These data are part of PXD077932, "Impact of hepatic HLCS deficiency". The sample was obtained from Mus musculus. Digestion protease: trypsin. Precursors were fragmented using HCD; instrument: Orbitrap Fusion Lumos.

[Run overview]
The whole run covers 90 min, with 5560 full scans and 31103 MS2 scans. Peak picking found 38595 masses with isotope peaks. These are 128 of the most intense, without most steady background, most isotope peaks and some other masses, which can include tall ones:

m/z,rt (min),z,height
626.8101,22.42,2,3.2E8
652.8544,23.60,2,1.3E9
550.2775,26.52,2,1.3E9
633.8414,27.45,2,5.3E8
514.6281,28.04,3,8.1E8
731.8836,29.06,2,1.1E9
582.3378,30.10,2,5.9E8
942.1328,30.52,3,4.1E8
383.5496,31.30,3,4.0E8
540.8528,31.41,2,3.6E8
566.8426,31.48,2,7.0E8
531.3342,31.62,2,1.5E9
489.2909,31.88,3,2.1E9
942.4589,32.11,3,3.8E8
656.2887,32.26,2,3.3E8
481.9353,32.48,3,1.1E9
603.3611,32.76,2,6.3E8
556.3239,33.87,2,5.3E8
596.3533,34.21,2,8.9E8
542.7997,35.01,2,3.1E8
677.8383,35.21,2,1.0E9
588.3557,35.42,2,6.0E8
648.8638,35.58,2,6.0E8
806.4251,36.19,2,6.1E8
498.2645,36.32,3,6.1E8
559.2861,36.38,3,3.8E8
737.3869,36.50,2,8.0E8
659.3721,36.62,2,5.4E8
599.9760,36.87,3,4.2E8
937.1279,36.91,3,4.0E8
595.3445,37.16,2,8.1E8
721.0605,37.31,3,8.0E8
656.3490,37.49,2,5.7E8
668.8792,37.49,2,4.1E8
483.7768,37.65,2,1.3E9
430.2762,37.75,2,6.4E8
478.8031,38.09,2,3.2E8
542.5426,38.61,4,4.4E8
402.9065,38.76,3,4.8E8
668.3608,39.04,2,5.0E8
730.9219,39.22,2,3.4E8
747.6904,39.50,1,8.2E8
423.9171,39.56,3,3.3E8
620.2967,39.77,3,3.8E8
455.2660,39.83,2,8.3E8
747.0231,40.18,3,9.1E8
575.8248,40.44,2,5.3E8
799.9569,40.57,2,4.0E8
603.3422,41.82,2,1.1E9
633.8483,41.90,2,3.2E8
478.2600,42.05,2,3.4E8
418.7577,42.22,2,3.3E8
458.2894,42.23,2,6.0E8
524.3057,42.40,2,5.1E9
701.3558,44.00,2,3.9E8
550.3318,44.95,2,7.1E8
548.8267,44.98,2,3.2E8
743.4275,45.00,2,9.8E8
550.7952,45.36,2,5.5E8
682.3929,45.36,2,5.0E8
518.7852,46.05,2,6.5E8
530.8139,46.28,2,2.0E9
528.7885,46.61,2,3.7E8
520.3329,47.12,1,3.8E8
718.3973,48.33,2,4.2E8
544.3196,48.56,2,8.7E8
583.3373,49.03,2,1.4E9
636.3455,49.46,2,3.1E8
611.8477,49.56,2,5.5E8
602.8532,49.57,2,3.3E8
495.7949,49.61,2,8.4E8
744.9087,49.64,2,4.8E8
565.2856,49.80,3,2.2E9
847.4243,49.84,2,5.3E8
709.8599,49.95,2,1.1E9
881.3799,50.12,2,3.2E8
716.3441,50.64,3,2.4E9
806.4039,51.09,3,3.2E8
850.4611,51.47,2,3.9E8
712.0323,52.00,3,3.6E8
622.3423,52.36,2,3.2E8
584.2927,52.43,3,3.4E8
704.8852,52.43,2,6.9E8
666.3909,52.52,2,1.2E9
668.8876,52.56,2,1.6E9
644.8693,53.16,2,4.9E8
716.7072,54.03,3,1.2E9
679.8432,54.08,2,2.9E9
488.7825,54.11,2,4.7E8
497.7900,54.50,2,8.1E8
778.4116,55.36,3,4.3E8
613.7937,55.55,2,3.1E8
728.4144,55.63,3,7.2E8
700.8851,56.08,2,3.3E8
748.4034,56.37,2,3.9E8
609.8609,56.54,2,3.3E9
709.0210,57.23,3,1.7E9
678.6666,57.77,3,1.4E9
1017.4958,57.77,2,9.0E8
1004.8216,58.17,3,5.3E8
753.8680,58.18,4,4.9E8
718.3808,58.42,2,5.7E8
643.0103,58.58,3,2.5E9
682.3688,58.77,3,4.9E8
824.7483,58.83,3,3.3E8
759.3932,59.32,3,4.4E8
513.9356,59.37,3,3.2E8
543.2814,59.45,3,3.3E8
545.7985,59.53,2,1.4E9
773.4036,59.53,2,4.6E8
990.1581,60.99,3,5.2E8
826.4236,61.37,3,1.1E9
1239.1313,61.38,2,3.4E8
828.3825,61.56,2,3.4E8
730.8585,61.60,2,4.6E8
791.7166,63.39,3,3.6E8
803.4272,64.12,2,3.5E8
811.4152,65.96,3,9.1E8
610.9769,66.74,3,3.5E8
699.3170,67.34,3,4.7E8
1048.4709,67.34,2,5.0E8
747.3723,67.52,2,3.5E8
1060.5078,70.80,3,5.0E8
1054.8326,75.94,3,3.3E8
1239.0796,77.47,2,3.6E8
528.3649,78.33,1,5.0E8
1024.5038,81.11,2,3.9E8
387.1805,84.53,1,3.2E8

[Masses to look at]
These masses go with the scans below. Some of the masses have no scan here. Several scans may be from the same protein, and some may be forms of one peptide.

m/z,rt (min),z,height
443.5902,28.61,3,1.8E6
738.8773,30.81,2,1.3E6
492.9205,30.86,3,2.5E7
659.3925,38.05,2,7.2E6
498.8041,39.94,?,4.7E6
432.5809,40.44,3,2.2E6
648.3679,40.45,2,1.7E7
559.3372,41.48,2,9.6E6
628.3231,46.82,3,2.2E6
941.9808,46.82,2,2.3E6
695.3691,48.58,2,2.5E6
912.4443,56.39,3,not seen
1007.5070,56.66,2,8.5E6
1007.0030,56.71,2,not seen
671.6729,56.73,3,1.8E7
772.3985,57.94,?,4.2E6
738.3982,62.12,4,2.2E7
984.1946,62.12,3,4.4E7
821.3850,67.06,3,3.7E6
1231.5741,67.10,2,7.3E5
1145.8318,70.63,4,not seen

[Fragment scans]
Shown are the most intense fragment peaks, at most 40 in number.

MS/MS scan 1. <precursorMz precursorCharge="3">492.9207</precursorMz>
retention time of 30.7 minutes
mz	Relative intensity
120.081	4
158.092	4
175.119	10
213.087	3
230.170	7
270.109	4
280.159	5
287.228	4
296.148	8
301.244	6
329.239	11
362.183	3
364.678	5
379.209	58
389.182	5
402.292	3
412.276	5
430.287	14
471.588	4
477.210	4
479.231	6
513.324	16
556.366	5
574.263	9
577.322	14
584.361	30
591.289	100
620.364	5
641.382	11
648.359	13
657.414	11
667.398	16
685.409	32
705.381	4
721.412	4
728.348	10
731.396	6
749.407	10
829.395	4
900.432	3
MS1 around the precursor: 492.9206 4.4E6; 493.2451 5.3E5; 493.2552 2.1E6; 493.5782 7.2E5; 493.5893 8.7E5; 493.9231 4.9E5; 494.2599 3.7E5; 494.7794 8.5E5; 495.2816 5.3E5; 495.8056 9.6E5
Peaks accounted for: y1 +R (175.119), y3 +GF (379.209), y5 +PD (591.289), y5^2+ (296.148), y6 +H (728.348), y6^2+ (364.678), y7 +T (829.395), y8 +A (900.432), b1 +(tmt)-V (329.239), b2 +T (430.287), b3 +M(ox) (577.322), b4 +A (648.359), b5 +T (749.407), y1-NH3 (158.092), y3-NH3 (362.183), y4-NH3 (477.210), y5-NH3 (574.263), b2-H2O (412.276), b3-CH4SO (513.324), b4-CH4SO (584.361), b5-CH4SO (685.409), b5-H2O (731.396), a1 (301.244), a2 (402.292), a4 (620.364), a5 (721.412), precursor-CH4SO^3+ (471.588), internal-PD (213.087), internal-PDG (270.109), imm F (120.081), tag ion (230.170)
Match: (tmt)-VTM(ox)ATHPDGFR (near certain, 99%)

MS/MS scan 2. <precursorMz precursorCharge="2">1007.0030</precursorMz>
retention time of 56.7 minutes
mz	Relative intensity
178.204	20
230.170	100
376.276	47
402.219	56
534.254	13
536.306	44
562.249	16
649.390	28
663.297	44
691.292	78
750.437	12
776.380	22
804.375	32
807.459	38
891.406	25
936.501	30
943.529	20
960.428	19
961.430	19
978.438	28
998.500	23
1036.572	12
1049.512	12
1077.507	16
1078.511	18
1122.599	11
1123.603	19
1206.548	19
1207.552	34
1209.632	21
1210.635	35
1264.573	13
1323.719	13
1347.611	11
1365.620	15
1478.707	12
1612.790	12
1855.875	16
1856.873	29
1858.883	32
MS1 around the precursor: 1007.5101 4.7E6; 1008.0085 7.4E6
Peaks accounted for: y1 +K(tmt) (376.276), y2 +C(cam) (536.306), y3 +L (649.390), y4 +T (750.437), y5 +G (807.459), y6 +E (936.501), y8 +SV (1122.599), y9 +S (1209.632), b2 +(tmt)-GD (402.219), b3 +C(cam) (562.249), b4 +E (691.292), b5 +I (804.375), b6 +S (891.406), b7 +S (978.438), b8 +V (1077.507), b9 +E (1206.548), b7-H2O (960.428), a3 (534.254), a4 (663.297), a5 (776.380), a8 (1049.512), precursor-NH3^2+ (998.500), tag ion (230.170), b7-H2O isotope (961.430), b8 isotope (1078.511)
Match: (tmt)-GDC(cam)EISSVEGTLC(cam)K(tmt) (near certain, 99%)

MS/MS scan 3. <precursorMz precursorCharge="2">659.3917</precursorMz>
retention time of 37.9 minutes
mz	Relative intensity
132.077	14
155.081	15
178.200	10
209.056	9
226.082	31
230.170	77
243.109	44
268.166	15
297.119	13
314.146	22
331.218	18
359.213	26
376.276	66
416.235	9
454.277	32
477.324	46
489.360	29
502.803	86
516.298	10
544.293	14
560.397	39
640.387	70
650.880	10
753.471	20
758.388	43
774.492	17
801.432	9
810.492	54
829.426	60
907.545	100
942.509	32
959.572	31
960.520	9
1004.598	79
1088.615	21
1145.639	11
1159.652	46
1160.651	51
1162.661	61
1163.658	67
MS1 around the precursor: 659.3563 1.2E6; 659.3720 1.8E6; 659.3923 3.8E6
Peaks accounted for: y1 +K(tmt) (376.276), y2 +L (489.360), y3 +A (560.397), y5 +DV (774.492), y7 +GQ (959.572), b1 +(tmt)-E (359.213), b2 +G (416.235), b3 +Q (544.293), b5 +DV (758.388), b6 +A (829.426), b7 +L (942.509), a1 (331.218), a3 (516.298), a6 (801.432), precursor-NH3^2+ (650.880), tag ion (230.170)
Match: (tmt)-EGQDVALK(tmt) (near certain, 99%)

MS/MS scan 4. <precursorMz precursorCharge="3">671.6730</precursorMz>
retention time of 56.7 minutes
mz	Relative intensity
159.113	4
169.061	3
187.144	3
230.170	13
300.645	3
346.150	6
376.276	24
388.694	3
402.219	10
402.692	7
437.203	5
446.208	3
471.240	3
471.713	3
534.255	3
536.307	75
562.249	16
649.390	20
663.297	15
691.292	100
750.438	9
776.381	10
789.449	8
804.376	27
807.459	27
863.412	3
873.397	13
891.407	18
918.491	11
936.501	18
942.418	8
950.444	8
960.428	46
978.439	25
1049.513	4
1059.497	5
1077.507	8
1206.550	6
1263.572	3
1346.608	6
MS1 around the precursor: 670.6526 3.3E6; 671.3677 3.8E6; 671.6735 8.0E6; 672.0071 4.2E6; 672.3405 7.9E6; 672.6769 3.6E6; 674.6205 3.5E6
Same neutral mass as scan 2, in a different charge state and at about the same time. Recurring here: scan 2's b8, b9, y1, y2, y3, y4, y5 and y6.
Peaks accounted for: y1 +K(tmt) (376.276), y2 +C(cam) (536.307), y3 +L (649.390), y4 +T (750.438), y5 +G (807.459), y6 +E (936.501), b2 +(tmt)-GD (402.219), b3 +C(cam) (562.249), b4 +E (691.292), b5 +I (804.376), b6 +S (891.407), b7 +S (978.439), b8 +V (1077.507), b9 +E (1206.550), b10 +G (1263.572), y5-H2O (789.449), y6-H2O (918.491), b6-H2O (873.397), b7-H2O (960.428), b8-H2O (1059.497), b11-H2O (1346.608), a3 (534.255), a4 (663.297), a5 (776.381), a6 (863.412), a7 (950.444), a8 (1049.513), tag ion (230.170)
Match: (tmt)-GDC(cam)EISSVEGTLC(cam)K(tmt) (near certain, 99%)

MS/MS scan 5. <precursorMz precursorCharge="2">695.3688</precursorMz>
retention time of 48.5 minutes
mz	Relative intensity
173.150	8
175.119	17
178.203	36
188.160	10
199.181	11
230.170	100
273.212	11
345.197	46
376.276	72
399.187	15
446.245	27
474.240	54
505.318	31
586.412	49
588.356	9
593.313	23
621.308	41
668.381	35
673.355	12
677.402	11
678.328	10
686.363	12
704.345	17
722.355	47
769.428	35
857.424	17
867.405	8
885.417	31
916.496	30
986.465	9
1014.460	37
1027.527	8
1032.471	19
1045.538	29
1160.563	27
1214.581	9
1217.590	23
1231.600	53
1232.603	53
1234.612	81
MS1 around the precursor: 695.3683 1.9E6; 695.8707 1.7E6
Peaks accounted for: y1 +K(tmt) (376.276), y2 +E (505.318), y3 +Y (668.381), y4 +T (769.428), y5 +F (916.496), y6 +E (1045.538), b1 +(tmt)-D (345.197), b2 +E (474.240), b3 +F (621.308), b4 +T (722.355), b5 +Y (885.417), b6 +E (1014.460), y6-H2O (1027.527), b4-H2O (704.345), b5-H2O (867.405), a2 (446.245), a3 (593.313), a5 (857.424), a6 (986.465), precursor-H2O^2+ (686.363), tag ion (230.170)
Match: (tmt)-DEFTYEK(tmt) (near certain, 99%)

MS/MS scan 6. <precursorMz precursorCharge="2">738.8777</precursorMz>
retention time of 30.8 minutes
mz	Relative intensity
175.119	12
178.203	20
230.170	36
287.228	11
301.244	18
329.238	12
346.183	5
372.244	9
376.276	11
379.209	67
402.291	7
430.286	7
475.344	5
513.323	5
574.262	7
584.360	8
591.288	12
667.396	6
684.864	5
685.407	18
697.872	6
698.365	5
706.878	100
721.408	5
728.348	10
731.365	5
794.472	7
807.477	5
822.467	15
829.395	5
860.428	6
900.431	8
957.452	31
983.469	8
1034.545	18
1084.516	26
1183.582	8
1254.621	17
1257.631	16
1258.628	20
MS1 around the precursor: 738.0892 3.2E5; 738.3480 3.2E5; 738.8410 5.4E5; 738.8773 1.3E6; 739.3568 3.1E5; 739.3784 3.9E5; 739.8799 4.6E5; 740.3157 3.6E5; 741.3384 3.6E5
Same neutral mass as scan 1, at another charge and at about the same time. Shared peaks include scan 1's b1, b2, y1, y3, y5, y6, y7 and y8.
Peaks accounted for: y1 +R (175.119), y3 +GF (379.209), y5 +PD (591.288), y6 +H (728.348), y7 +T (829.395), y8 +A (900.431), b1 +(tmt)-V (329.238), b2 +T (430.286), y5-NH3 (574.262), y9-CH4SO (983.469), y10-CH4SO (1084.516), b3-CH4SO (513.323), b4-CH4SO (584.360), b5-CH4SO (685.407), b6-CH4SO (822.467), b8-CH4SO (1034.545), a1 (301.244), a2 (402.291), precursor-CH4SO^2+ (706.878), tag ion (230.170)
Match: (tmt)-VTM(ox)ATHPDGFR (near certain, 99%)

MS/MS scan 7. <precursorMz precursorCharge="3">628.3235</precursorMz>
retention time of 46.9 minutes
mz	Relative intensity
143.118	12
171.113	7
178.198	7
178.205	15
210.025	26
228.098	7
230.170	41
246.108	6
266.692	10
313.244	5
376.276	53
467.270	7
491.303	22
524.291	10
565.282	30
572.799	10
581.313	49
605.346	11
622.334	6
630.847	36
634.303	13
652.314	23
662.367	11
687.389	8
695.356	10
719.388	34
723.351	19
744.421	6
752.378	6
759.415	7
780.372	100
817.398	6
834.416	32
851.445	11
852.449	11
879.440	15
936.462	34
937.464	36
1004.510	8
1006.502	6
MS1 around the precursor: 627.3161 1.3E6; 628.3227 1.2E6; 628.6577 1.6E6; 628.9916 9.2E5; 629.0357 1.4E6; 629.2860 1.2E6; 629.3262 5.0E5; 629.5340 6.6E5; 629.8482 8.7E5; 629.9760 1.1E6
Peaks accounted for: y1 +K(tmt) (376.276), y2 +D (491.303), y3 +N (605.346), y4 +G (662.367), y5 +G (719.388), y6 +D (834.416), b3 +(tmt)-GYD (565.282), b4 +S (652.314), b5 +A (723.351), b6 +G (780.372), b7 +V (879.440), b8 +G (936.462), b4-H2O (634.303), a5 (695.356), a6 (752.378), a7 (851.445), internal-GL-CO (143.118), internal-GL (171.113), tag ion (230.170), a7 isotope (852.449), b8 isotope (937.464)
Match: (tmt)-GYDSAGVGLDGGNDK(tmt) (near certain, 99%)

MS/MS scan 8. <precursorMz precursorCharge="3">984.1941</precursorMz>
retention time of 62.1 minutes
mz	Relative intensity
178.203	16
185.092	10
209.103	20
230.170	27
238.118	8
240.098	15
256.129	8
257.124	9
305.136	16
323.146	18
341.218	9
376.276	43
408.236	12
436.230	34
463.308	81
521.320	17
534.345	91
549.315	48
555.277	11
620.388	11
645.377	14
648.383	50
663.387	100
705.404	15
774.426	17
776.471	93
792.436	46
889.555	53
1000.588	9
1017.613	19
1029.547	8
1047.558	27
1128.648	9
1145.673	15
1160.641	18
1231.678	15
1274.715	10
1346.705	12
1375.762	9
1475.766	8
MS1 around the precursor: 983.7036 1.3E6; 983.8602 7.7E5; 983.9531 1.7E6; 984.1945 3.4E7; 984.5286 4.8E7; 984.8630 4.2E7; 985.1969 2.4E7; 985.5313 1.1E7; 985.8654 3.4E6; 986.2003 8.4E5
Peaks accounted for: y1 +K(tmt) (376.276), y2 +S (463.308), y3 +A (534.345), y4 +E (663.387), y5 +L (776.471), y6 +L (889.555), y7 +Q (1017.613), y8 +Q (1145.673), y9 +E (1274.715), y10 +T (1375.762), b2 +HA (209.103), b3 +N (323.146), b4 +L (436.230), b5 +L (549.315), b6 +V (648.383), b7 +G (705.404), b8 +S (792.436), b11 +PSA (1047.558), b12 +L (1160.641), b13 +A (1231.678), b14 +D (1346.705), y4-H2O (645.377), y7-NH3 (1000.588), y8-NH3 (1128.648), b3-H2O (305.136), b8-H2O (774.426), b11-H2O (1029.547), a4 (408.236), a5 (521.320), a6 (620.388), internal-SP (185.092), internal-PSA-H2O (238.118), internal-PSA (256.129), internal-QQ (257.124), internal-NLL (341.218), internal-PSALAD (555.277), tag ion (230.170)
Match: HANLLVGSPSALADQTTEQQLLEASK(tmt) (near certain, 99%)

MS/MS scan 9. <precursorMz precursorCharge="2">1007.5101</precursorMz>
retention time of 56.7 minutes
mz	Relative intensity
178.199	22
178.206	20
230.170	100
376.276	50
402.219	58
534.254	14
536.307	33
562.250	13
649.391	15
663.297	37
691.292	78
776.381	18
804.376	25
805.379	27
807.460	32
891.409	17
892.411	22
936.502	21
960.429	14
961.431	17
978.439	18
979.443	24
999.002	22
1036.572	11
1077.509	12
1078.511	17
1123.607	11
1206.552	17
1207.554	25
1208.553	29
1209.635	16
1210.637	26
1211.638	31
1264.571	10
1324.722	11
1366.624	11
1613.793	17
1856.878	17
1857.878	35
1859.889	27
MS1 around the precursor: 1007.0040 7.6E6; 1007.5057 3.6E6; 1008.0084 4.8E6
Peaks accounted for: y1 +K(tmt) (376.276), y2 +C(cam) (536.307), y3 +L (649.391), y5 +GT (807.460), y6 +E (936.502), y9 +SSV (1209.635), b2 +(tmt)-GD (402.219), b3 +C(cam) (562.250), b4 +E (691.292), b5 +I (804.376), b6 +S (891.409), b7 +S (978.439), b8 +V (1077.509), b9 +E (1206.552), b7-H2O (960.429), a3 (534.254), a4 (663.297), a5 (776.381), tag ion (230.170), b5 isotope (805.379), b6 isotope (892.411), b7-H2O isotope (961.431), b7 isotope (979.443), b8 isotope (1078.511), b9 isotope (1207.554), b9 2nd isotope (1208.553), y9 isotope (1210.637), y9 2nd isotope (1211.638)
Match: (tmt)-GDC(cam)EISSVEGTLC(cam)K(tmt) picked at isotope +1 (near certain, 99%)

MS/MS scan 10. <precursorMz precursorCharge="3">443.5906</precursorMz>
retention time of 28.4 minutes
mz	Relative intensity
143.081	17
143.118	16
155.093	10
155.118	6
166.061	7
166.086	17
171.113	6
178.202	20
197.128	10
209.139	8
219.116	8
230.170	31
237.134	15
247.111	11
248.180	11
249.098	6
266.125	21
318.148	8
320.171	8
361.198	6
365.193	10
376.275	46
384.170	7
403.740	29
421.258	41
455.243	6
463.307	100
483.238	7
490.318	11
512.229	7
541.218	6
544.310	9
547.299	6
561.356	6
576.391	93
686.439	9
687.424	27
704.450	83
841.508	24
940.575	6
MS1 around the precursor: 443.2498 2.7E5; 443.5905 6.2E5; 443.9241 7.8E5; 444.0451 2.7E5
Peaks accounted for: y1 +K(tmt) (376.275), y2 +S (463.307), y3 +L (576.391), y4 +Q (704.450), y5 +H (841.508), y5^2+ (421.258), y6 +V (940.575), y7^2+ +M(ox) (544.310), b2 +AA (143.081), y4-H2O (686.439), y4-NH3 (687.424), internal-AV-CO (143.118), internal-AV (171.113), internal-VH-CO (209.139), internal-VM(ox)-CO (219.116), internal-VH (237.134), internal-VM(ox) (247.111), internal-HQ (266.125), internal-AVM(ox) (318.148), internal-VHQ (365.193), internal-M(ox)VH (384.170), internal-VM(ox)VH (483.238), internal-M(ox)VHQ (512.229), tag ion (230.170)
Match: AAVM(ox)VHQLSK(tmt) (near certain, 99%)

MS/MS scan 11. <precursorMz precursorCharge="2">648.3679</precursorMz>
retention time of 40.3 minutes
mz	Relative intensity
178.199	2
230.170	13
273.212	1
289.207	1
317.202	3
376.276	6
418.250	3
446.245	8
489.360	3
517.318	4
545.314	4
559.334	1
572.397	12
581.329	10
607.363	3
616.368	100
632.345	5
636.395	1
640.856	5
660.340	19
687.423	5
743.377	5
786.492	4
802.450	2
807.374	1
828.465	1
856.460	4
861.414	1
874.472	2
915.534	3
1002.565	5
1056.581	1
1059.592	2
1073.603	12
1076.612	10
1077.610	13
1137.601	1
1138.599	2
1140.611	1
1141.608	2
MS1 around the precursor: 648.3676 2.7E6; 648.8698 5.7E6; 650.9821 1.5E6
Peaks accounted for: y1 +K(tmt) (376.276), y2 +L (489.360), y3 +M(ox) (636.395), b1 +(tmt)-S (317.202), b2 +E (446.245), b3 +V (545.314), b4 +D (660.340), b5 +M(ox) (807.374), y3-CH4SO (572.397), y4-CH4SO (687.423), y5-CH4SO (786.492), y6-CH4SO (915.534), b5-CH4SO (743.377), b6-CH4SO (856.460), a1 (289.207), a2 (418.250), a3 (517.318), a4 (632.345), precursor-CH4SO^2+ (616.368), tag ion (230.170)
Match: (tmt)-SEVDM(ox)LK(tmt) (near certain, 99%)

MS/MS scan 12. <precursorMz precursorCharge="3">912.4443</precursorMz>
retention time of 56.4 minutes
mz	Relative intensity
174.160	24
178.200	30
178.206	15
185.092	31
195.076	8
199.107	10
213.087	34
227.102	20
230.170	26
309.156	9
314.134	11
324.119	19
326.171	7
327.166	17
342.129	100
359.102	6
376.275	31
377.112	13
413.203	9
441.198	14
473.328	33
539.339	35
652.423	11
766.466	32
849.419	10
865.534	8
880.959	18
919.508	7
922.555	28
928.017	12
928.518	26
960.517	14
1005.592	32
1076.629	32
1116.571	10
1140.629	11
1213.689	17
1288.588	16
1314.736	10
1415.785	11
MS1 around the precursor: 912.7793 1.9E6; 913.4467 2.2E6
Peaks accounted for: y1 +K(tmt) (376.275), y2 +Y (539.339), y3 +I (652.423), y4 +N (766.466), y5 +V (865.534), y6 +G (922.555), y8 +AM(ox) (1140.629), b2 +DP (213.087), b3 +E (342.129), b4 +V (441.198), y7-CH4SO (1005.592), y8-CH4SO (1076.629), y9-CH4SO (1213.689), y10-CH4SO (1314.736), y11-CH4SO (1415.785), b2-H2O (195.076), b3-H2O (324.119), a2 (185.092), a3 (314.134), a4 (413.203), internal-PT (199.107), internal-PE (227.102), internal-PTQ-H2O (309.156), internal-PEV (326.171), internal-PTQ (327.166), internal-C(cam)TD-H2O (359.102), internal-C(cam)TD (377.112), tag ion (230.170)
Match: DPEVC(cam)TDPTQLTTHAM(ox)GVNIYK(tmt) (very likely, 90%)

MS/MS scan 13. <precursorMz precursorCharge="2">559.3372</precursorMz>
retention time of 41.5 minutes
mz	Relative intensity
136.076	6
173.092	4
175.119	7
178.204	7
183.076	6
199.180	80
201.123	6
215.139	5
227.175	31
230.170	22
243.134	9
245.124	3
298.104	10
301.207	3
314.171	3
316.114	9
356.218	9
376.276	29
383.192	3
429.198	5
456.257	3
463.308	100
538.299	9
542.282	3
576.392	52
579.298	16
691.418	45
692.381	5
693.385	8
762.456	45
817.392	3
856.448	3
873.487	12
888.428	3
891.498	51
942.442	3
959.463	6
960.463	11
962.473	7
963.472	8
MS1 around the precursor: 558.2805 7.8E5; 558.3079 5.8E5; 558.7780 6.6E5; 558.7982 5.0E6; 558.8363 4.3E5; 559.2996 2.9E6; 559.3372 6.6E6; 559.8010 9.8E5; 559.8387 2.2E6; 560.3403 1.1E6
Peaks accounted for: y1 +K(tmt) (376.276), y2 +S (463.308), y3 +I (576.392), y4 +D (691.418), y5 +A (762.456), y6 +E (891.498), b2 +LI (227.175), b3 +E (356.218), b5 +AD (542.282), y6-H2O (873.487), a2 (199.180), internal-IS (201.123), internal-IE-CO (215.139), internal-IE (243.134), internal-EAD-H2O (298.104), internal-IEA (314.171), internal-EAD (316.114), internal-IEAD (429.198), tag ion (230.170)
Match: LIEADISK(tmt) (near certain, 99%)

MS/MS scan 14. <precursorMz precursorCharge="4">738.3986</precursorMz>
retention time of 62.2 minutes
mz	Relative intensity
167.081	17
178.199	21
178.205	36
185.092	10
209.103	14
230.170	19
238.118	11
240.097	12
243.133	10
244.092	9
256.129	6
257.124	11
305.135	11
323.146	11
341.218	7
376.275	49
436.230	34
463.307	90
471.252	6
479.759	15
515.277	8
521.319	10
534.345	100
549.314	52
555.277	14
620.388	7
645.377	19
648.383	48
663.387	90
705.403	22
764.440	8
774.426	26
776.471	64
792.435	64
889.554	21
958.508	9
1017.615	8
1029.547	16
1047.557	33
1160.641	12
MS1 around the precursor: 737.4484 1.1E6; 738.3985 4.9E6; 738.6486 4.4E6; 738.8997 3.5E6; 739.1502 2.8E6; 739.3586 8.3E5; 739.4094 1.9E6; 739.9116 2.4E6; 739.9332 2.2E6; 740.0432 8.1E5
Same neutral mass as scan 8, at another charge and at about the same time. The peaks in common include that scan's b12, y1, y2, y3, y4, y5, y6 and y7.
Peaks accounted for: y1 +K(tmt) (376.275), y2 +S (463.307), y3 +A (534.345), y4 +E (663.387), y5 +L (776.471), y6 +L (889.554), y7 +Q (1017.615), b2 +HA (209.103), b3 +N (323.146), b4 +L (436.230), b5 +L (549.314), b6 +V (648.383), b7 +G (705.403), b8 +S (792.435), b11 +PSA (1047.557), b12 +L (1160.641), y4-H2O (645.377), b3-H2O (305.135), b8-H2O (774.426), b10-H2O (958.508), b10-H2O^2+ (479.759), b11-H2O (1029.547), b11-H2O^2+ (515.277), a5 (521.319), a6 (620.388), a8 (764.440), internal-SP-H2O (167.081), internal-SP (185.092), internal-PSA-H2O (238.118), internal-LE (243.133), internal-DQ (244.092), internal-PSA (256.129), internal-QQ (257.124), internal-NLL (341.218), internal-PSALAD (555.277), tag ion (230.170)
Match: HANLLVGSPSALADQTTEQQLLEASK(tmt) (near certain, 99%)

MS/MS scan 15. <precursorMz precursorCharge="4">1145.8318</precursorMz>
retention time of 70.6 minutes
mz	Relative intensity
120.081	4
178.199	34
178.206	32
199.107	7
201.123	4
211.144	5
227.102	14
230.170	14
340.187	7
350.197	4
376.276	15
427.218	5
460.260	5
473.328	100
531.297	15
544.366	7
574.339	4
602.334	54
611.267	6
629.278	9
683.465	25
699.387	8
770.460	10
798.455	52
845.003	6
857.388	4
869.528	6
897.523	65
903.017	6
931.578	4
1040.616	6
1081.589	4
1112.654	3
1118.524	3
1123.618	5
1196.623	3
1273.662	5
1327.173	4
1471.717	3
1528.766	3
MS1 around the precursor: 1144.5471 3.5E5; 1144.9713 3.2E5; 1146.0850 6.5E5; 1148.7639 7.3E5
Peaks accounted for: y1 +K(tmt) (376.276), y2 +P (473.328), y4 +PI (683.465), y6 +TF (931.578), y11^2+ (845.003), y19^2+ (1327.173), y22^2+ +DSS (1471.717), b2 +(tmt)-ET (460.260), b3 +A (531.297), b4 +A (602.334), b5 +P (699.387), b6 +V (798.455), b7 +V (897.523), b9 +PE (1123.618), a4 (574.339), a6 (770.460), a7 (869.528), internal-PE-CO (199.107), internal-LS (201.123), internal-PI (211.144), internal-PE (227.102), internal-PEL (340.187), internal-PELS (427.218), internal-PELSSD (629.278), imm F (120.081), tag ion (230.170)
Match: (tmt)-ETAAPVVPELSSDIDSSN(deam)FDDIEDDK(tmt)GDVETFPIPK(tmt) (long shot, 30%); or (tmt)-ETAAPVVPELSSDIDSSNFDDIEDDK(tmt)GDVETFPIPK(tmt) picked at isotope +1 (long shot, 25%)

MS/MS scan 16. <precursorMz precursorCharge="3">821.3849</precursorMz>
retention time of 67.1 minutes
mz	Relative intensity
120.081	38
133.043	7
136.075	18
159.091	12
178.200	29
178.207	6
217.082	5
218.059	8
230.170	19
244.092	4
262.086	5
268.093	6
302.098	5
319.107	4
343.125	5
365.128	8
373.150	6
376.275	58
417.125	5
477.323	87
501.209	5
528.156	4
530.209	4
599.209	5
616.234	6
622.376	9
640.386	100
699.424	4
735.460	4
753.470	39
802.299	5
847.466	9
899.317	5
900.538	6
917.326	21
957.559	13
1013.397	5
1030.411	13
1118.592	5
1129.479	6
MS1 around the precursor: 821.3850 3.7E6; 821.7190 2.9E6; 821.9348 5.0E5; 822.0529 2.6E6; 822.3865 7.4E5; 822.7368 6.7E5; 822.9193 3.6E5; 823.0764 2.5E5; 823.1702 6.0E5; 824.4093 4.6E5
Peaks accounted for: y1 +K(tmt) (376.275), y2 +T (477.323), y3 +Y (640.386), y4 +L (753.470), y5 +F (900.538), y6 +G (957.559), b3 +WAD (373.150), b4 +Q (501.209), b5 +D (616.234), b7 +GE (802.299), b8 +D (917.326), b9 +L (1030.411), b10 +V (1129.479), y3-H2O (622.376), y4-H2O (735.460), b5-NH3 (599.209), b8-H2O (899.317), internal-DT (217.082), internal-C(cam)G (218.059), internal-DQ (244.092), internal-TC(cam) (262.086), internal-DGE (302.098), internal-TC(cam)G (319.107), internal-C(cam)GF (365.128), internal-DGED (417.125), imm F (120.081), imm C(cam) (133.043), imm Y (136.075), imm W (159.091), tag ion (230.170)
Match: WADQDGEDLVDTC(cam)GFLYTK(tmt) (near certain, 99%)

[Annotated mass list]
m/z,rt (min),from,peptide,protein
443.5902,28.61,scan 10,AAVM(ox)VHQLSK(tmt),Ctnnb1
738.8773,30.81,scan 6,(tmt)-VTM(ox)ATHPDGFR,Aspdh
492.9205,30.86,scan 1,(tmt)-VTM(ox)ATHPDGFR,Aspdh
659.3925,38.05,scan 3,(tmt)-EGQDVALK(tmt),Mrpl54
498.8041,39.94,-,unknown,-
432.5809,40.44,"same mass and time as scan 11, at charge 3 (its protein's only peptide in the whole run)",(tmt)-SEVDM(ox)LK(tmt),Anxa2 (rests on one peptide)
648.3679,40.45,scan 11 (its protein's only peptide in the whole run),(tmt)-SEVDM(ox)LK(tmt),Anxa2 (rests on one peptide)
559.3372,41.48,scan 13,LIEADISK(tmt),Cdk5rap3
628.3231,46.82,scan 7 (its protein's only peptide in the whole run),(tmt)-GYDSAGVGLDGGNDK(tmt),Gfpt1 (rests on one peptide)
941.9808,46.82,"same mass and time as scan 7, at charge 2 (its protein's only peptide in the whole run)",(tmt)-GYDSAGVGLDGGNDK(tmt),Gfpt1 (rests on one peptide)
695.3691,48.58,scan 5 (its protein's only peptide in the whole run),(tmt)-DEFTYEK(tmt),Rnf13 (rests on one peptide)
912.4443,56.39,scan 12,DPEVC(cam)TDPTQLTTHAM(ox)GVNIYK(tmt),Mrpl54
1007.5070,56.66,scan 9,(tmt)-GDC(cam)EISSVEGTLC(cam)K(tmt) picked at isotope +1,Cd302
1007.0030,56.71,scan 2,(tmt)-GDC(cam)EISSVEGTLC(cam)K(tmt),Cd302
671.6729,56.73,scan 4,(tmt)-GDC(cam)EISSVEGTLC(cam)K(tmt),Cd302
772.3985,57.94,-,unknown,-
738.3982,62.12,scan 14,HANLLVGSPSALADQTTEQQLLEASK(tmt),Aspdh
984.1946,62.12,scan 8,HANLLVGSPSALADQTTEQQLLEASK(tmt),Aspdh
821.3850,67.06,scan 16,WADQDGEDLVDTC(cam)GFLYTK(tmt),Cd302
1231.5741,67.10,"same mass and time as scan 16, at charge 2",WADQDGEDLVDTC(cam)GFLYTK(tmt),Cd302
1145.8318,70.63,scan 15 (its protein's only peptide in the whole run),(tmt)-ETAAPVVPELSSDIDSSN(deam)FDDIEDDK(tmt)GDVETFPIPK(tmt) (only a guess),"Rock2, if the peptide is right (rests on one peptide)"

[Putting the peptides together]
- Scans 1, 6, 8 and 14: 2 peptides of Aspartate dehydrogenase domain-containing protein (Aspdh, Q9DCQ2). These scans cover residues 94-119 and 152-162 of its 287 residues.
- Scans 2, 4, 9 and 16: 2 peptides of CD302 antigen (Cd302, Q9DCG2). These scans cover residues 113-131 and 138-151 of its 228 residues.
- Scans 3 and 12: 2 peptides of Large ribosomal subunit protein mL54 (Mrpl54, Q9CPW3). These scans cover residues 55-84 of its 135 residues.